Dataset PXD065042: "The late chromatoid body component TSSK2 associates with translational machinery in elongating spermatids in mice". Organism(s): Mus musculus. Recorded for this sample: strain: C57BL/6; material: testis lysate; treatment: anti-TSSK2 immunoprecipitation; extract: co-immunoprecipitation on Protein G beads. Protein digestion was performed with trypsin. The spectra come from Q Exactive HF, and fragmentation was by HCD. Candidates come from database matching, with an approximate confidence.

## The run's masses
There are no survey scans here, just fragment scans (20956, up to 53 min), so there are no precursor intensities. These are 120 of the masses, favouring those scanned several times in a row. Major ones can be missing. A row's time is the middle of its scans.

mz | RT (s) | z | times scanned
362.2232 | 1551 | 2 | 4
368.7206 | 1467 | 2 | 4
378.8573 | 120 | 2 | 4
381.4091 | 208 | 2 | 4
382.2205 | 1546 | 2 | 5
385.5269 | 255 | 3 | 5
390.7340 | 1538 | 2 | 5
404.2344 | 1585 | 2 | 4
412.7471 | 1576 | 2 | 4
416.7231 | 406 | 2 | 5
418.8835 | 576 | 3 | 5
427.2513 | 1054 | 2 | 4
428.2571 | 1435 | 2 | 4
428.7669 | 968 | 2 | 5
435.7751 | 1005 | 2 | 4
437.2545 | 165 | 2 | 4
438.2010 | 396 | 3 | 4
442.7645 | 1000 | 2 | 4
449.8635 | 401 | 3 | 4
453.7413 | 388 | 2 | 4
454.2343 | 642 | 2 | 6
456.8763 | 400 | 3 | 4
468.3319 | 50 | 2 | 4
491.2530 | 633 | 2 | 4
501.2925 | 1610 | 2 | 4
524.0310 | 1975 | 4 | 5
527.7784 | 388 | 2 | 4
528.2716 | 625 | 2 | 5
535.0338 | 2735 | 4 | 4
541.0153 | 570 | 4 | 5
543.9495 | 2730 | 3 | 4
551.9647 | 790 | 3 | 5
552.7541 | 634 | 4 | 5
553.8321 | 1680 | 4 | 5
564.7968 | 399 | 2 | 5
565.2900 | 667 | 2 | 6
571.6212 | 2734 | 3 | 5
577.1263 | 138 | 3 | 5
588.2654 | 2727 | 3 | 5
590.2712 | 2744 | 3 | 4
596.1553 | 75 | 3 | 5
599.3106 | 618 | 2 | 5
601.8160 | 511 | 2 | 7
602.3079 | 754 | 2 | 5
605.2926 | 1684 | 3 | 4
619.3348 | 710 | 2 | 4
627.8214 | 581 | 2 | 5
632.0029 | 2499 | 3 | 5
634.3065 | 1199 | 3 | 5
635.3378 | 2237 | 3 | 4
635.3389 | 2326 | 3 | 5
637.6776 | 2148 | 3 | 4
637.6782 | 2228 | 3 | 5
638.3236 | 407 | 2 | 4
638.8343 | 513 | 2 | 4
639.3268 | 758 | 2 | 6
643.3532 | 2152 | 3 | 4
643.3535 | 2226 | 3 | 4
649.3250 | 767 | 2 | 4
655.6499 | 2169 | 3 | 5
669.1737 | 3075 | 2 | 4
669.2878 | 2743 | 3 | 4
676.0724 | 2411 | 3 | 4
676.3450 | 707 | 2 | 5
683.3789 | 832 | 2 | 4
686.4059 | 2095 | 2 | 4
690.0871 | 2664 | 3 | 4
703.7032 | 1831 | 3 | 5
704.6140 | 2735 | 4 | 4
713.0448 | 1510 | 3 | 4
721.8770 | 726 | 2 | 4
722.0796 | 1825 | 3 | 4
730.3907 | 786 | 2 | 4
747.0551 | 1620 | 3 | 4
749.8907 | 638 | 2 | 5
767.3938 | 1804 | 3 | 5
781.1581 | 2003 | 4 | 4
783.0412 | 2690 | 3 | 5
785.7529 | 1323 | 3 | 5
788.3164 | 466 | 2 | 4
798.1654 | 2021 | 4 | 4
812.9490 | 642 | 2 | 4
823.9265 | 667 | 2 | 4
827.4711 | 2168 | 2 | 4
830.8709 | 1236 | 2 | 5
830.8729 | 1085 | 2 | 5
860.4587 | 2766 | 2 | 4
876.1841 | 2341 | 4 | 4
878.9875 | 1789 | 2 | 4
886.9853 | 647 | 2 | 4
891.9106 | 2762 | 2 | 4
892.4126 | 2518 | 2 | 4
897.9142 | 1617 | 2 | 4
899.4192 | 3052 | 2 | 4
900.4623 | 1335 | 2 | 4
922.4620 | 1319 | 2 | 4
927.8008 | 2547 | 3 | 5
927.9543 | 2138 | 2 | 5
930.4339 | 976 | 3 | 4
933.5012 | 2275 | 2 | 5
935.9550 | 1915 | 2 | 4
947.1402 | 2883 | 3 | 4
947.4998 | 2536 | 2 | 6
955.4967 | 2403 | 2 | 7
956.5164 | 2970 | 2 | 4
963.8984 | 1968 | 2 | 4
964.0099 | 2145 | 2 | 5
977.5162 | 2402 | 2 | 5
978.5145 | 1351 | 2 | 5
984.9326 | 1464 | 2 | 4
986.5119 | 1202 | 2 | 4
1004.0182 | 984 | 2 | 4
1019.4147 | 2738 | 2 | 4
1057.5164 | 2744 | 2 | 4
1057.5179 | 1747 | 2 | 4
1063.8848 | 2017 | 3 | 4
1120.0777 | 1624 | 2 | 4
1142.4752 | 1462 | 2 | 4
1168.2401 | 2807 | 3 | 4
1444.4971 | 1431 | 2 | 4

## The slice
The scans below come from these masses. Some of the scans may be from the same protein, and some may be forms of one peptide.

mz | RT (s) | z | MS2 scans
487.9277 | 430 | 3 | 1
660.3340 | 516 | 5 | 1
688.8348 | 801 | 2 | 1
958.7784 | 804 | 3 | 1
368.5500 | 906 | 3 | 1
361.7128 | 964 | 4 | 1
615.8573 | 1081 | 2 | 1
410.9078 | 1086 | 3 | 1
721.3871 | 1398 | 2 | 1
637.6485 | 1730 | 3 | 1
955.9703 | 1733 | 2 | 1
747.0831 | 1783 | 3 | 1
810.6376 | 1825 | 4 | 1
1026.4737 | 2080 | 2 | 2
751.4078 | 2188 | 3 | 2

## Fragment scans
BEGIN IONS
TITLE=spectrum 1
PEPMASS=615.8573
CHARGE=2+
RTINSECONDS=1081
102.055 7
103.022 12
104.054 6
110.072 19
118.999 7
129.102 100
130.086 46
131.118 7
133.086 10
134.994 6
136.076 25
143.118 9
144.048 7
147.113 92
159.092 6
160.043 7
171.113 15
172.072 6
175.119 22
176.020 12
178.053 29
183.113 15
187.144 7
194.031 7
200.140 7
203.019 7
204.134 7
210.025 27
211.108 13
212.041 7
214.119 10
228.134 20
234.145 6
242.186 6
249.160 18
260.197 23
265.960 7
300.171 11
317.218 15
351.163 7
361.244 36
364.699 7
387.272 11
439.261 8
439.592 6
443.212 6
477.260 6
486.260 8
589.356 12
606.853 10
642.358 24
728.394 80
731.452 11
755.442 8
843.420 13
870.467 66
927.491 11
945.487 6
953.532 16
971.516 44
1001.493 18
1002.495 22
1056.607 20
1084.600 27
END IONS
Assigned peaks:
129.102 → y1-H2O
147.113 → y1
870.467 → b8
130.086 → y1-NH3
971.516 → b9
361.244 → y3
1084.600 → b10
642.358 → b6
260.197 → y2
1056.607 → a10
171.113 → b2
589.356 → y5
606.853 → prec-H2O^2
143.118 → a2
755.442 → b7
486.260 → b9^2
242.186 → y2-H2O
477.260 → b9-H2O^2
Candidate peptides:
1. VALRSDLDTLK	0.99
From: Triokinase/FMN cyclase (Tkfc, Q8VC30)
Further peaks fit a co-eluting peptide: LNGTDPEDVIR [z=2] - y1 175.119, b2 228.134, y3 387.272, y6 728.394, y7 843.420, y9 1001.493

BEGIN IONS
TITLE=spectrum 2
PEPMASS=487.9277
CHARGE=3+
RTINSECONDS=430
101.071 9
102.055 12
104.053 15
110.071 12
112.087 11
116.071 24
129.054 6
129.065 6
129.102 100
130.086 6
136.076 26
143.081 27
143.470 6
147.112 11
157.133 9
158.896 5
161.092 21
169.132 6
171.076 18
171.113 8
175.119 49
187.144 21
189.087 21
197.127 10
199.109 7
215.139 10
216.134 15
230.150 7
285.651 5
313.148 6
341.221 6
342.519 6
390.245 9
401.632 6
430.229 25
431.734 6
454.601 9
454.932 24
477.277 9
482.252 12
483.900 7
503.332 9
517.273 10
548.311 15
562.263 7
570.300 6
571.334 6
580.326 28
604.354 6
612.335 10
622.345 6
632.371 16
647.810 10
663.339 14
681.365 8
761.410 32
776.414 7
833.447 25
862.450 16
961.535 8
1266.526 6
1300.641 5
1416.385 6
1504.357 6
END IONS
Assigned peaks:
175.119 → y1
580.326 → y11^2
833.447 → y8
161.092 → a2
189.087 → b2
171.076 → b2-H2O
548.311 → y5
663.339 → y6
482.252 → prec-NH3^3
112.087 → R-NH3 immonium
612.335 → int(PTKGLD)
390.245 → y3
477.277 → y4
961.535 → y9
776.414 → y7
313.148 → int(TNP)
Candidate peptides:
1. STNPTKGLDASSKR	0.99
From: a variant or close relative of SRC kinase signaling inhibitor 1 (Srcin1, Q9QWI6)

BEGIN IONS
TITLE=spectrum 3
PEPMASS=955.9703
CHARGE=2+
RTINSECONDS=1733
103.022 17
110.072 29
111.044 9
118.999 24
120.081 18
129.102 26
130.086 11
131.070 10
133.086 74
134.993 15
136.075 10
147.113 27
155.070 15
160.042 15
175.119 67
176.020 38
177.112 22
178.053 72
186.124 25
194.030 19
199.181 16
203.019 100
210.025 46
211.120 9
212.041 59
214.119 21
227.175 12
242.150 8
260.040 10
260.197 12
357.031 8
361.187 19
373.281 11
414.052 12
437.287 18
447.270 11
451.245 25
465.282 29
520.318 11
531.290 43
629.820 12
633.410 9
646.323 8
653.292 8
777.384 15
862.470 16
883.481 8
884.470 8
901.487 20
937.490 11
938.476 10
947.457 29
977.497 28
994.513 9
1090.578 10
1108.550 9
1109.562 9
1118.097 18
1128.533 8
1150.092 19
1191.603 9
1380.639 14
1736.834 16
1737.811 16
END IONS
Assigned peaks:
175.119 → y1
531.290 → y4
947.457 → prec-NH3^2
451.245 → y7^2
186.124 → a2
214.119 → b2
901.487 → y7
361.187 → b3
120.081 → F immonium
1736.834 → b14
1380.639 → b11
629.820 → y10^2
136.075 → Y immonium
884.470 → y7-NH3
646.323 → y5
883.481 → y7-H2O
1128.533 → y9-NH3
653.292 → b5
Candidate peptides:
1. NVFYELEDVRDIQDR	0.99
From: SRC kinase signaling inhibitor 1 (Srcin1, Q9QWI6)

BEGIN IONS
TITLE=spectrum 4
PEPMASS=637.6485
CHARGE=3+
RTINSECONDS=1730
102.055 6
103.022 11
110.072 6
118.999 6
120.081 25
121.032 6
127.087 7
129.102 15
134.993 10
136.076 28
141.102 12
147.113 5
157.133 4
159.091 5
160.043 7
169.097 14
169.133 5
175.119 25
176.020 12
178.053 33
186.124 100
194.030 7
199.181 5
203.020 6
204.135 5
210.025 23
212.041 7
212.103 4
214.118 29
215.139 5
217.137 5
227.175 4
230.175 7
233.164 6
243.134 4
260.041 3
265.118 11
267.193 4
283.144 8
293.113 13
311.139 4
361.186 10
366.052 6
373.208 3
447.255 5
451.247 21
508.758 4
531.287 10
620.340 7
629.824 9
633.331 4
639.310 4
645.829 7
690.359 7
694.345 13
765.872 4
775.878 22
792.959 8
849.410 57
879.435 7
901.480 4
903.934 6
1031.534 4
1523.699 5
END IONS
The same neutral mass as scan 3, in a different charge state and at about the same time. Recurring here: scan 3's b2, b3, y1, y4, y7, y7^2 and y10^2.
Assigned peaks:
186.124 → a2
849.410 → y13^2
214.118 → b2
136.076 → Y immonium
175.119 → y1
120.081 → F immonium
775.878 → y12^2
451.247 → y7^2
293.113 → int(YE)
694.345 → y11^2
265.118 → int(YE-CO)
531.287 → y4
361.186 → b3
629.824 → y10^2
283.144 → int(FY-CO)
102.055 → E immonium
215.139 → int(EL-CO)
508.758 → y8^2
311.139 → int(FY)
901.480 → y7
243.134 → int(EL)
Candidate peptides:
1. NVFYELEDVRDIQDR	0.99
From: SRC kinase signaling inhibitor 1 (Srcin1, Q9QWI6)

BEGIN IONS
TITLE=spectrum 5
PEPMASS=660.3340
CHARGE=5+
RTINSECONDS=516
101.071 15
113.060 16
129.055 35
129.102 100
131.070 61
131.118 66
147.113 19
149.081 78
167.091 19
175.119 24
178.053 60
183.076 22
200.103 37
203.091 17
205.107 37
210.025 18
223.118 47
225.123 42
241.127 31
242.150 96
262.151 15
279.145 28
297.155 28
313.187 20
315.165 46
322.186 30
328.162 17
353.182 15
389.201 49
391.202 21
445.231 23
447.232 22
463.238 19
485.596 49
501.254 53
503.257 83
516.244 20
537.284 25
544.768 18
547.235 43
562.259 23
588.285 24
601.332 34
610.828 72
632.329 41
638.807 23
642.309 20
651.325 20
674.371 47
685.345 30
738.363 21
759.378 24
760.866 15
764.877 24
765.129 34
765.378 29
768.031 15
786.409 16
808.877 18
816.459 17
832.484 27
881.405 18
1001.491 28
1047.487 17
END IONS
Assigned peaks:
242.150 → b2
503.257 → y5
501.254 → y10^2
225.123 → b2-NH3
1001.491 → y10
175.119 → y1
588.285 → y12^2
638.807 → y13^2
313.187 → b3
544.768 → y11^2
808.877 → y16^2
328.162 → int(QAQ)
262.151 → y2
101.071 → Q immonium
Candidate peptides:
1. IQAQQQATKPSKEVSGPNETSSPGSEKPSGSR	0.90
From: SRC kinase signaling inhibitor 1 (Srcin1, Q9QWI6)

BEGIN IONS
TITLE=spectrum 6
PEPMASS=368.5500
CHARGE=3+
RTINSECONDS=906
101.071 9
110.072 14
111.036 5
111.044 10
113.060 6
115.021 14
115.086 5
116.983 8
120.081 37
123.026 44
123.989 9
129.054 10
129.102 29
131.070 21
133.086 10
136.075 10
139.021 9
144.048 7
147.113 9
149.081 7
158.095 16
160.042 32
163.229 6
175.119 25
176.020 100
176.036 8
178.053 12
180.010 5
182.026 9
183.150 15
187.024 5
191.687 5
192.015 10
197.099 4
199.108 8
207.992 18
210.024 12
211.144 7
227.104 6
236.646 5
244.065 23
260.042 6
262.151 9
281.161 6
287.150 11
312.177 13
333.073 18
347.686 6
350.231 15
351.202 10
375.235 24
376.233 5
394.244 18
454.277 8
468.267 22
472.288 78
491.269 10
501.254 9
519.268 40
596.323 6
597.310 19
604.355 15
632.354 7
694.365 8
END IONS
Assigned peaks:
472.288 → y4
519.268 → b4
120.081 → F immonium
175.119 → y1
375.235 → y3
604.355 → a5
287.150 → b2-NH3
491.269 → a4
501.254 → b4-H2O
262.151 → y2
101.071 → Q immonium
454.277 → y4-H2O
632.354 → b5
236.646 → y4^2
Candidate peptides:
1. FRQSLPLSR	0.99
From: SRC kinase signaling inhibitor 1 (Srcin1, Q9QWI6)

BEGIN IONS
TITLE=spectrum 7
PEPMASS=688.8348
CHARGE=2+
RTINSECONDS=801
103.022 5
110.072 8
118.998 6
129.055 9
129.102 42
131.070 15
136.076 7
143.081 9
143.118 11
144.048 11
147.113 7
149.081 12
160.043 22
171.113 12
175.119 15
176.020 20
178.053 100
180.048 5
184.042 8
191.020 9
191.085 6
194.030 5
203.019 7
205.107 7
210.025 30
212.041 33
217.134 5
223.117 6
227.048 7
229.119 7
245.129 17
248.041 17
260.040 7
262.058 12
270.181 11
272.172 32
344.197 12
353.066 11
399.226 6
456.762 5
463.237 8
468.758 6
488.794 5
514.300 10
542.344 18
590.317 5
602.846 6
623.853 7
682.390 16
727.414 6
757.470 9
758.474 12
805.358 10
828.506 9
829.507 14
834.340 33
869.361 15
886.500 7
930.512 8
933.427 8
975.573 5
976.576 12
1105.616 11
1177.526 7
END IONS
Assigned peaks:
175.119 → y1
805.358 → y8
143.081 → b2
Candidate peptides:
1. AAEATKNMEAGAGR	0.40
2. KAPFVPTDEC(cam)GR	0.30
3. something unlisted	0.30
From: Triokinase/FMN cyclase (Tkfc, Q8VC30), if the peptide is right

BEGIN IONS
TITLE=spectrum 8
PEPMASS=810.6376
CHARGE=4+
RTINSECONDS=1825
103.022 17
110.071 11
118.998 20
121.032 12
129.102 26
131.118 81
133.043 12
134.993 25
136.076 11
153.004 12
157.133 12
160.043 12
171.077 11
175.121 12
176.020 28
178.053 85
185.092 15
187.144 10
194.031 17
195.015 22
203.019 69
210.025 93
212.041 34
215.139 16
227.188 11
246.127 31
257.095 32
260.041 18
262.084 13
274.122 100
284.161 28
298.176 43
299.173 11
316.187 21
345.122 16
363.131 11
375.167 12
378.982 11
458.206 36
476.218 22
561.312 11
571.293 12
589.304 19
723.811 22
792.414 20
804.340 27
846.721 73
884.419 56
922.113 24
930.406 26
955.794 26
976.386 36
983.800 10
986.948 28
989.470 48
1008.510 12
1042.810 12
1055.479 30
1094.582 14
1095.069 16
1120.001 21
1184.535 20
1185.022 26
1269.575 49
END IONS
Assigned peaks:
274.122 → b2
846.721 → y24^3
884.419 → y25^3
1269.575 → y24^2
989.470 → y28^3
298.176 → int(TTL-H2O)
458.206 → b4-H2O
976.386 → y9
246.127 → a2
1055.479 → y20^2
986.948 → y19^2
804.340 → y7
930.406 → y18^2
955.794 → y27^3
922.113 → y26^3
476.218 → b4
723.811 → y14^2
1120.001 → y21^2
316.187 → int(TTL)
1184.535 → y22^2
589.304 → b5
345.122 → int(C(cam)TT-H2O)
215.139 → int(TL)
262.084 → int(C(cam)T)
571.293 → b5-H2O
375.167 → b3
133.043 → C(cam) immonium
175.121 → y1
1042.810 → y29^3
299.173 → int(LNA)
110.071 → H immonium
363.131 → int(C(cam)TT)
187.144 → int(TL-CO)
Candidate peptides:
1. IC(cam)TTLIGLEEHLNALDRAAGDGDC(cam)GSTHSR	0.99
From: Triokinase/FMN cyclase (Tkfc, Q8VC30)

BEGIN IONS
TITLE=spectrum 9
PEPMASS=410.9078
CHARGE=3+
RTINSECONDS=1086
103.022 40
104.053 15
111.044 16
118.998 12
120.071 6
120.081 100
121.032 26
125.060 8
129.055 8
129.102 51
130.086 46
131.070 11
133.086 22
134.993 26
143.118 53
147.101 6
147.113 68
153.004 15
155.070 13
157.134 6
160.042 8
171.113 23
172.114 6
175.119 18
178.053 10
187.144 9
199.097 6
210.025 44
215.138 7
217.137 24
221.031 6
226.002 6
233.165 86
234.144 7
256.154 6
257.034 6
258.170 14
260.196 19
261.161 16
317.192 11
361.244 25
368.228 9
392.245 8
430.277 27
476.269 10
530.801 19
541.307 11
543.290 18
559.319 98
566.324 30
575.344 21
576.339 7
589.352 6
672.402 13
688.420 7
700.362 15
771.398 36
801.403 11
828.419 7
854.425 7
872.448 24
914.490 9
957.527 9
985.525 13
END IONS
The same neutral mass as scan 1, at another charge and at about the same time. Shared peaks include scan 1's b2, y1, y2, y3 and y5.
Assigned peaks:
147.113 → y1
143.118 → a2
129.102 → y1-H2O
130.086 → y1-NH3
566.324 → y10^2
361.244 → y3
171.113 → b2
530.801 → y9^2
260.196 → y2
476.269 → y4
589.352 → y5
172.114 → b2 M+1
Candidate peptides:
1. VALRSDLDTLK	0.99
From: Triokinase/FMN cyclase (Tkfc, Q8VC30)

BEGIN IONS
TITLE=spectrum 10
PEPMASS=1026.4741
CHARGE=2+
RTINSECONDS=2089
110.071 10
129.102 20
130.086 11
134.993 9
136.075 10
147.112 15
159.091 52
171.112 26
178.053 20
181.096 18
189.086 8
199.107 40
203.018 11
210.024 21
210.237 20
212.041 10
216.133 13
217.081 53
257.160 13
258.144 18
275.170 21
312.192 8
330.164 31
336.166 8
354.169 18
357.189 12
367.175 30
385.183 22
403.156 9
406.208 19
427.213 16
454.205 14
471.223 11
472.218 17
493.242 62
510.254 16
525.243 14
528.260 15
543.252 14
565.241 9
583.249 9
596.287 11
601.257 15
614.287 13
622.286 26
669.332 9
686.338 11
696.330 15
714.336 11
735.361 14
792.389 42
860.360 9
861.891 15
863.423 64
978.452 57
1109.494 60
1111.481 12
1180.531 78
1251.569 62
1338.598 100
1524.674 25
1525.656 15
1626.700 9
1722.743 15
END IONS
Assigned peaks:
1338.598 → y13
1180.531 → y11
863.423 → y8
1251.569 → y12
493.242 → y4
1109.494 → y10
978.452 → y9
217.081 → b2
159.091 → W immonium
792.389 → y7
199.107 → int(PT)
330.164 → b3
367.175 → int(PTW-H2O)
622.286 → y5
171.112 → int(GL)
1524.674 → y14
385.183 → int(PTW)
275.170 → y2
129.102 → y1-H2O
406.208 → y3
258.144 → y2-NH3
181.096 → int(PT-H2O)
472.218 → int(PTWS)
510.254 → b5-H2O
427.213 → b4
147.112 → y1
696.330 → b6-H2O
528.260 → b5
861.891 → y16^2
543.252 → int(PTWSA)
735.361 → y6
614.287 → int(PTWSAA)
257.160 → y2-H2O
130.086 → y1-NH3
714.336 → b6
189.086 → a2
312.192 → int(LPT)
Candidate peptides:
1. TDLPTWSAAMDAGLESMQK	0.99
From: Triokinase/FMN cyclase (Tkfc, Q8VC30)

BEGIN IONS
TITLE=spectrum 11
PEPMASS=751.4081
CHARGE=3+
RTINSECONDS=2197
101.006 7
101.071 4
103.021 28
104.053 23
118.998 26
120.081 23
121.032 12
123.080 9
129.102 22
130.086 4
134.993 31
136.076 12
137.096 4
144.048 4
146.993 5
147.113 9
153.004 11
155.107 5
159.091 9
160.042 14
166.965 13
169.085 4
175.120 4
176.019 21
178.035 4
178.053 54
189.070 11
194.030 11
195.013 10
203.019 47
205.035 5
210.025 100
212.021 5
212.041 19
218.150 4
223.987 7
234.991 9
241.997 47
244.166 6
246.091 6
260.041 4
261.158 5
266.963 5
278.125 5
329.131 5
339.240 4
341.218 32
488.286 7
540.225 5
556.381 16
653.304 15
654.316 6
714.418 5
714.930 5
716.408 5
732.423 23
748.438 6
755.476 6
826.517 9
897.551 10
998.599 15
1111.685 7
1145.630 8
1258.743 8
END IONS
Assigned peaks:
104.053 → M immonium
120.081 → F immonium
129.102 → y1-H2O
556.381 → y5
998.599 → y10
136.076 → Y immonium
189.070 → b2
897.551 → y9
147.113 → y1
826.517 → y8
1258.743 → y12
1111.685 → y11
246.091 → b3
755.476 → y7
714.930 → y14^2
218.150 → y2
130.086 → y1-NH3
101.071 → Q immonium
Candidate peptides:
1. MGGSSGALYGLFLTAAAQPLKAK	0.99
From: Triokinase/FMN cyclase (Tkfc, Q8VC30)

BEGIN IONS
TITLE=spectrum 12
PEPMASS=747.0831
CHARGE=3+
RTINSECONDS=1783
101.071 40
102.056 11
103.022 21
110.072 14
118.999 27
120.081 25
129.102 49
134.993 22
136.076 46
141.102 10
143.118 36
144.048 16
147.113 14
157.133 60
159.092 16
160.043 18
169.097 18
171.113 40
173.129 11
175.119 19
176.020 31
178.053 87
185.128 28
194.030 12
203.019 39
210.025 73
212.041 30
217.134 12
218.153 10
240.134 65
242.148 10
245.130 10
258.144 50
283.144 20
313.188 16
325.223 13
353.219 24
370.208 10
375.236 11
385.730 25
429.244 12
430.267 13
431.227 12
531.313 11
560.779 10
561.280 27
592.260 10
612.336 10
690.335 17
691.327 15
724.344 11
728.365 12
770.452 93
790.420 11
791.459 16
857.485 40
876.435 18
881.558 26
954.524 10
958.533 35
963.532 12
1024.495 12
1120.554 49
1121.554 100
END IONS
Assigned peaks:
770.452 → y7
157.133 → a2
857.485 → y8
101.071 → Q immonium
958.533 → y9
185.128 → b2
385.730 → y7^2
175.119 → y1
159.092 → W immonium
313.188 → b3
963.532 → y18^2
429.244 → y8^2
102.056 → E immonium
375.236 → y3
370.208 → b4
954.524 → y18-H2O^2
Candidate peptides:
1. AIQGWLKEGPSLTSPAQVLSR isolated at M+1	0.90
From: Triokinase/FMN cyclase (Tkfc, Q8VC30)

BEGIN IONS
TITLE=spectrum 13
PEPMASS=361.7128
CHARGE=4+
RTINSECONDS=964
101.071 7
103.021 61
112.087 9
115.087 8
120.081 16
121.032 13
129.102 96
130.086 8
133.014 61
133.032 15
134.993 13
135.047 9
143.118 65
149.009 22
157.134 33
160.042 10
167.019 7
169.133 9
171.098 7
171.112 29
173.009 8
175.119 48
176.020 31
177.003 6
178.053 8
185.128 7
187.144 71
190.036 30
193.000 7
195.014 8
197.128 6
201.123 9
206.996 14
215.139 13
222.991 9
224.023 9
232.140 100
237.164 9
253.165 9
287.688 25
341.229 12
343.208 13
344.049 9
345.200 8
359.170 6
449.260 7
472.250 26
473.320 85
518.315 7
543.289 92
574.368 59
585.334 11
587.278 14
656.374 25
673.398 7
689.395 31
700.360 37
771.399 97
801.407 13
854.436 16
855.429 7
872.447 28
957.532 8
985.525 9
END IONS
Relative to scan 9, the neutral mass is about 213.12 Da heavier. Recurring here: scan 9's b2. Shifted by that mass: that scan's y2 to 473.320 (y4 here), y3 to 574.368 (y5 here), y4 to 689.395 (y6 here).
Assigned peaks:
232.140 → y2
473.320 → y4
143.118 → a2
574.368 → y5
175.119 → y1
689.395 → y6
171.112 → b2
472.250 → int(LRSD)
287.688 → y5^2
343.208 → y3-NH3
341.229 → int(ALR)
237.164 → y4^2
112.087 → R-NH3 immonium
345.200 → y6^2
359.170 → int(RSD)
Candidate peptides:
1. VALRSDLDTLKGR	0.99
From: Triokinase/FMN cyclase (Tkfc, Q8VC30)

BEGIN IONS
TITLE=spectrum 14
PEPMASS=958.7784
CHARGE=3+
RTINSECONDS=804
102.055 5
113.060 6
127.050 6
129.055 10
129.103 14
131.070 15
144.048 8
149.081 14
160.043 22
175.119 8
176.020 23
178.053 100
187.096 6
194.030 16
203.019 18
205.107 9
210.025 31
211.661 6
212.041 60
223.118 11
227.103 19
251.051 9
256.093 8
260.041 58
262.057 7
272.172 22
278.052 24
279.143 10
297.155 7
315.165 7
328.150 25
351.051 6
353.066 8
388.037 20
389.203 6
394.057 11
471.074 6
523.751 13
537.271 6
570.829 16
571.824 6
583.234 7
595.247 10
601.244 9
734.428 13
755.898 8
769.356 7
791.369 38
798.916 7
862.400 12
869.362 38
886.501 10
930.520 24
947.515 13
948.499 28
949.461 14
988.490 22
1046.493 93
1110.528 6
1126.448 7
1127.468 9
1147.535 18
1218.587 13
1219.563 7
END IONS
Assigned peaks:
1046.493 → y11
791.369 → y8
328.150 → int(PET)
1147.535 → y12
129.103 → y1-H2O
523.751 → y11^2
1218.587 → y13
862.400 → y9
595.247 → y6
601.244 → b6
256.093 → b3-H2O
583.234 → b6-H2O
127.050 → b2-H2O
102.055 → E immonium
Candidate peptides:
1. GSEPETPSEKVEGSNGAATPSAPVC(cam)GSGSK	0.60
2. something unlisted	0.40
From: SRC kinase signaling inhibitor 1 (Srcin1, Q9QWI6), if the peptide is right

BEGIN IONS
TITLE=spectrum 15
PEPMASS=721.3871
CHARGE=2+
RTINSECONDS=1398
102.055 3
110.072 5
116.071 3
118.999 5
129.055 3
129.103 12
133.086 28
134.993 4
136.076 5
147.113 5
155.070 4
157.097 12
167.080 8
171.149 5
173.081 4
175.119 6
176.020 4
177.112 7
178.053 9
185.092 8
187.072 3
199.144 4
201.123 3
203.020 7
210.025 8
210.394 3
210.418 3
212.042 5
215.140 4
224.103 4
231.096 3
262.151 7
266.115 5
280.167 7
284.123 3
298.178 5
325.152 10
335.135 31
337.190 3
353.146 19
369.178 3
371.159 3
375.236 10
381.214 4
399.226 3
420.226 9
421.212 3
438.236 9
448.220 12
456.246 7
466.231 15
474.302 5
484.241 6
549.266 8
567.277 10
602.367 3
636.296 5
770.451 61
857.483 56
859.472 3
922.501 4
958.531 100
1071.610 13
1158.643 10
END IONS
Assigned peaks:
958.531 → y9
770.451 → y7
857.483 → y8
353.146 → b4-H2O
466.231 → b5-H2O
1071.610 → y10
157.097 → int(PS-CO)
567.277 → b6-H2O
1158.643 → y11
375.236 → y3
185.092 → int(PS)
167.080 → int(PS-H2O)
262.151 → y2
456.246 → a5
280.167 → int(PSL-H2O)
175.119 → y1
484.241 → b5
474.302 → y4
298.178 → int(PSL)
266.115 → b3-H2O
215.140 → int(LT)
187.072 → b2
371.159 → b4
399.226 → int(PSLT)
284.123 → b3
602.367 → y5
102.055 → a1
201.123 → int(SL)
Candidate peptides:
1. EGPSLTSPAQVLSR	0.99
From: Triokinase/FMN cyclase (Tkfc, Q8VC30)

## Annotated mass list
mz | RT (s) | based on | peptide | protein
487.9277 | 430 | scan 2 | STNPTKGLDASSKR | a variant or close relative of Srcin1
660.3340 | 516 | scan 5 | IQAQQQATKPSKEVSGPNETSSPGSEKPSGSR | Srcin1
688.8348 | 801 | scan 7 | AAEATKNMEAGAGR (only a guess) | Tkfc, if the peptide is right
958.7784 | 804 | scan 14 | GSEPETPSEKVEGSNGAATPSAPVC(cam)GSGSK (uncertain) | Srcin1, if the peptide is right
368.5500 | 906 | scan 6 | FRQSLPLSR | Srcin1
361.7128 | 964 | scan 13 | VALRSDLDTLKGR | Tkfc
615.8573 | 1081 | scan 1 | VALRSDLDTLK | Tkfc
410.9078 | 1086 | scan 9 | VALRSDLDTLK | Tkfc
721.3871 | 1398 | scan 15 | EGPSLTSPAQVLSR | Tkfc
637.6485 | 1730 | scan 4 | NVFYELEDVRDIQDR | Srcin1
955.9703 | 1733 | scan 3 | NVFYELEDVRDIQDR | Srcin1
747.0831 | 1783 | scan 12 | AIQGWLKEGPSLTSPAQVLSR isolated at M+1 | Tkfc
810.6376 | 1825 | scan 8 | IC(cam)TTLIGLEEHLNALDRAAGDGDC(cam)GSTHSR | Tkfc
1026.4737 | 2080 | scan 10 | TDLPTWSAAMDAGLESMQK | Tkfc
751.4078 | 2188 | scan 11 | MGGSSGALYGLFLTAAAQPLKAK | Tkfc

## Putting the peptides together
- Scans 1, 8, 9, 10, 11, 12, 13 and 15: 7 peptides of Triokinase/FMN cyclase (Tkfc, Q8VC30). These scans cover residues 36-48, 381-410, 414-434 and 443-484 of its 578 residues. Scan 7 may belong here too.
- Scans 2, 3, 4, 5 and 6: 4 peptides of SRC kinase signaling inhibitor 1 (Srcin1, Q9QWI6) or of its close relatives. Scan 14 may belong here too.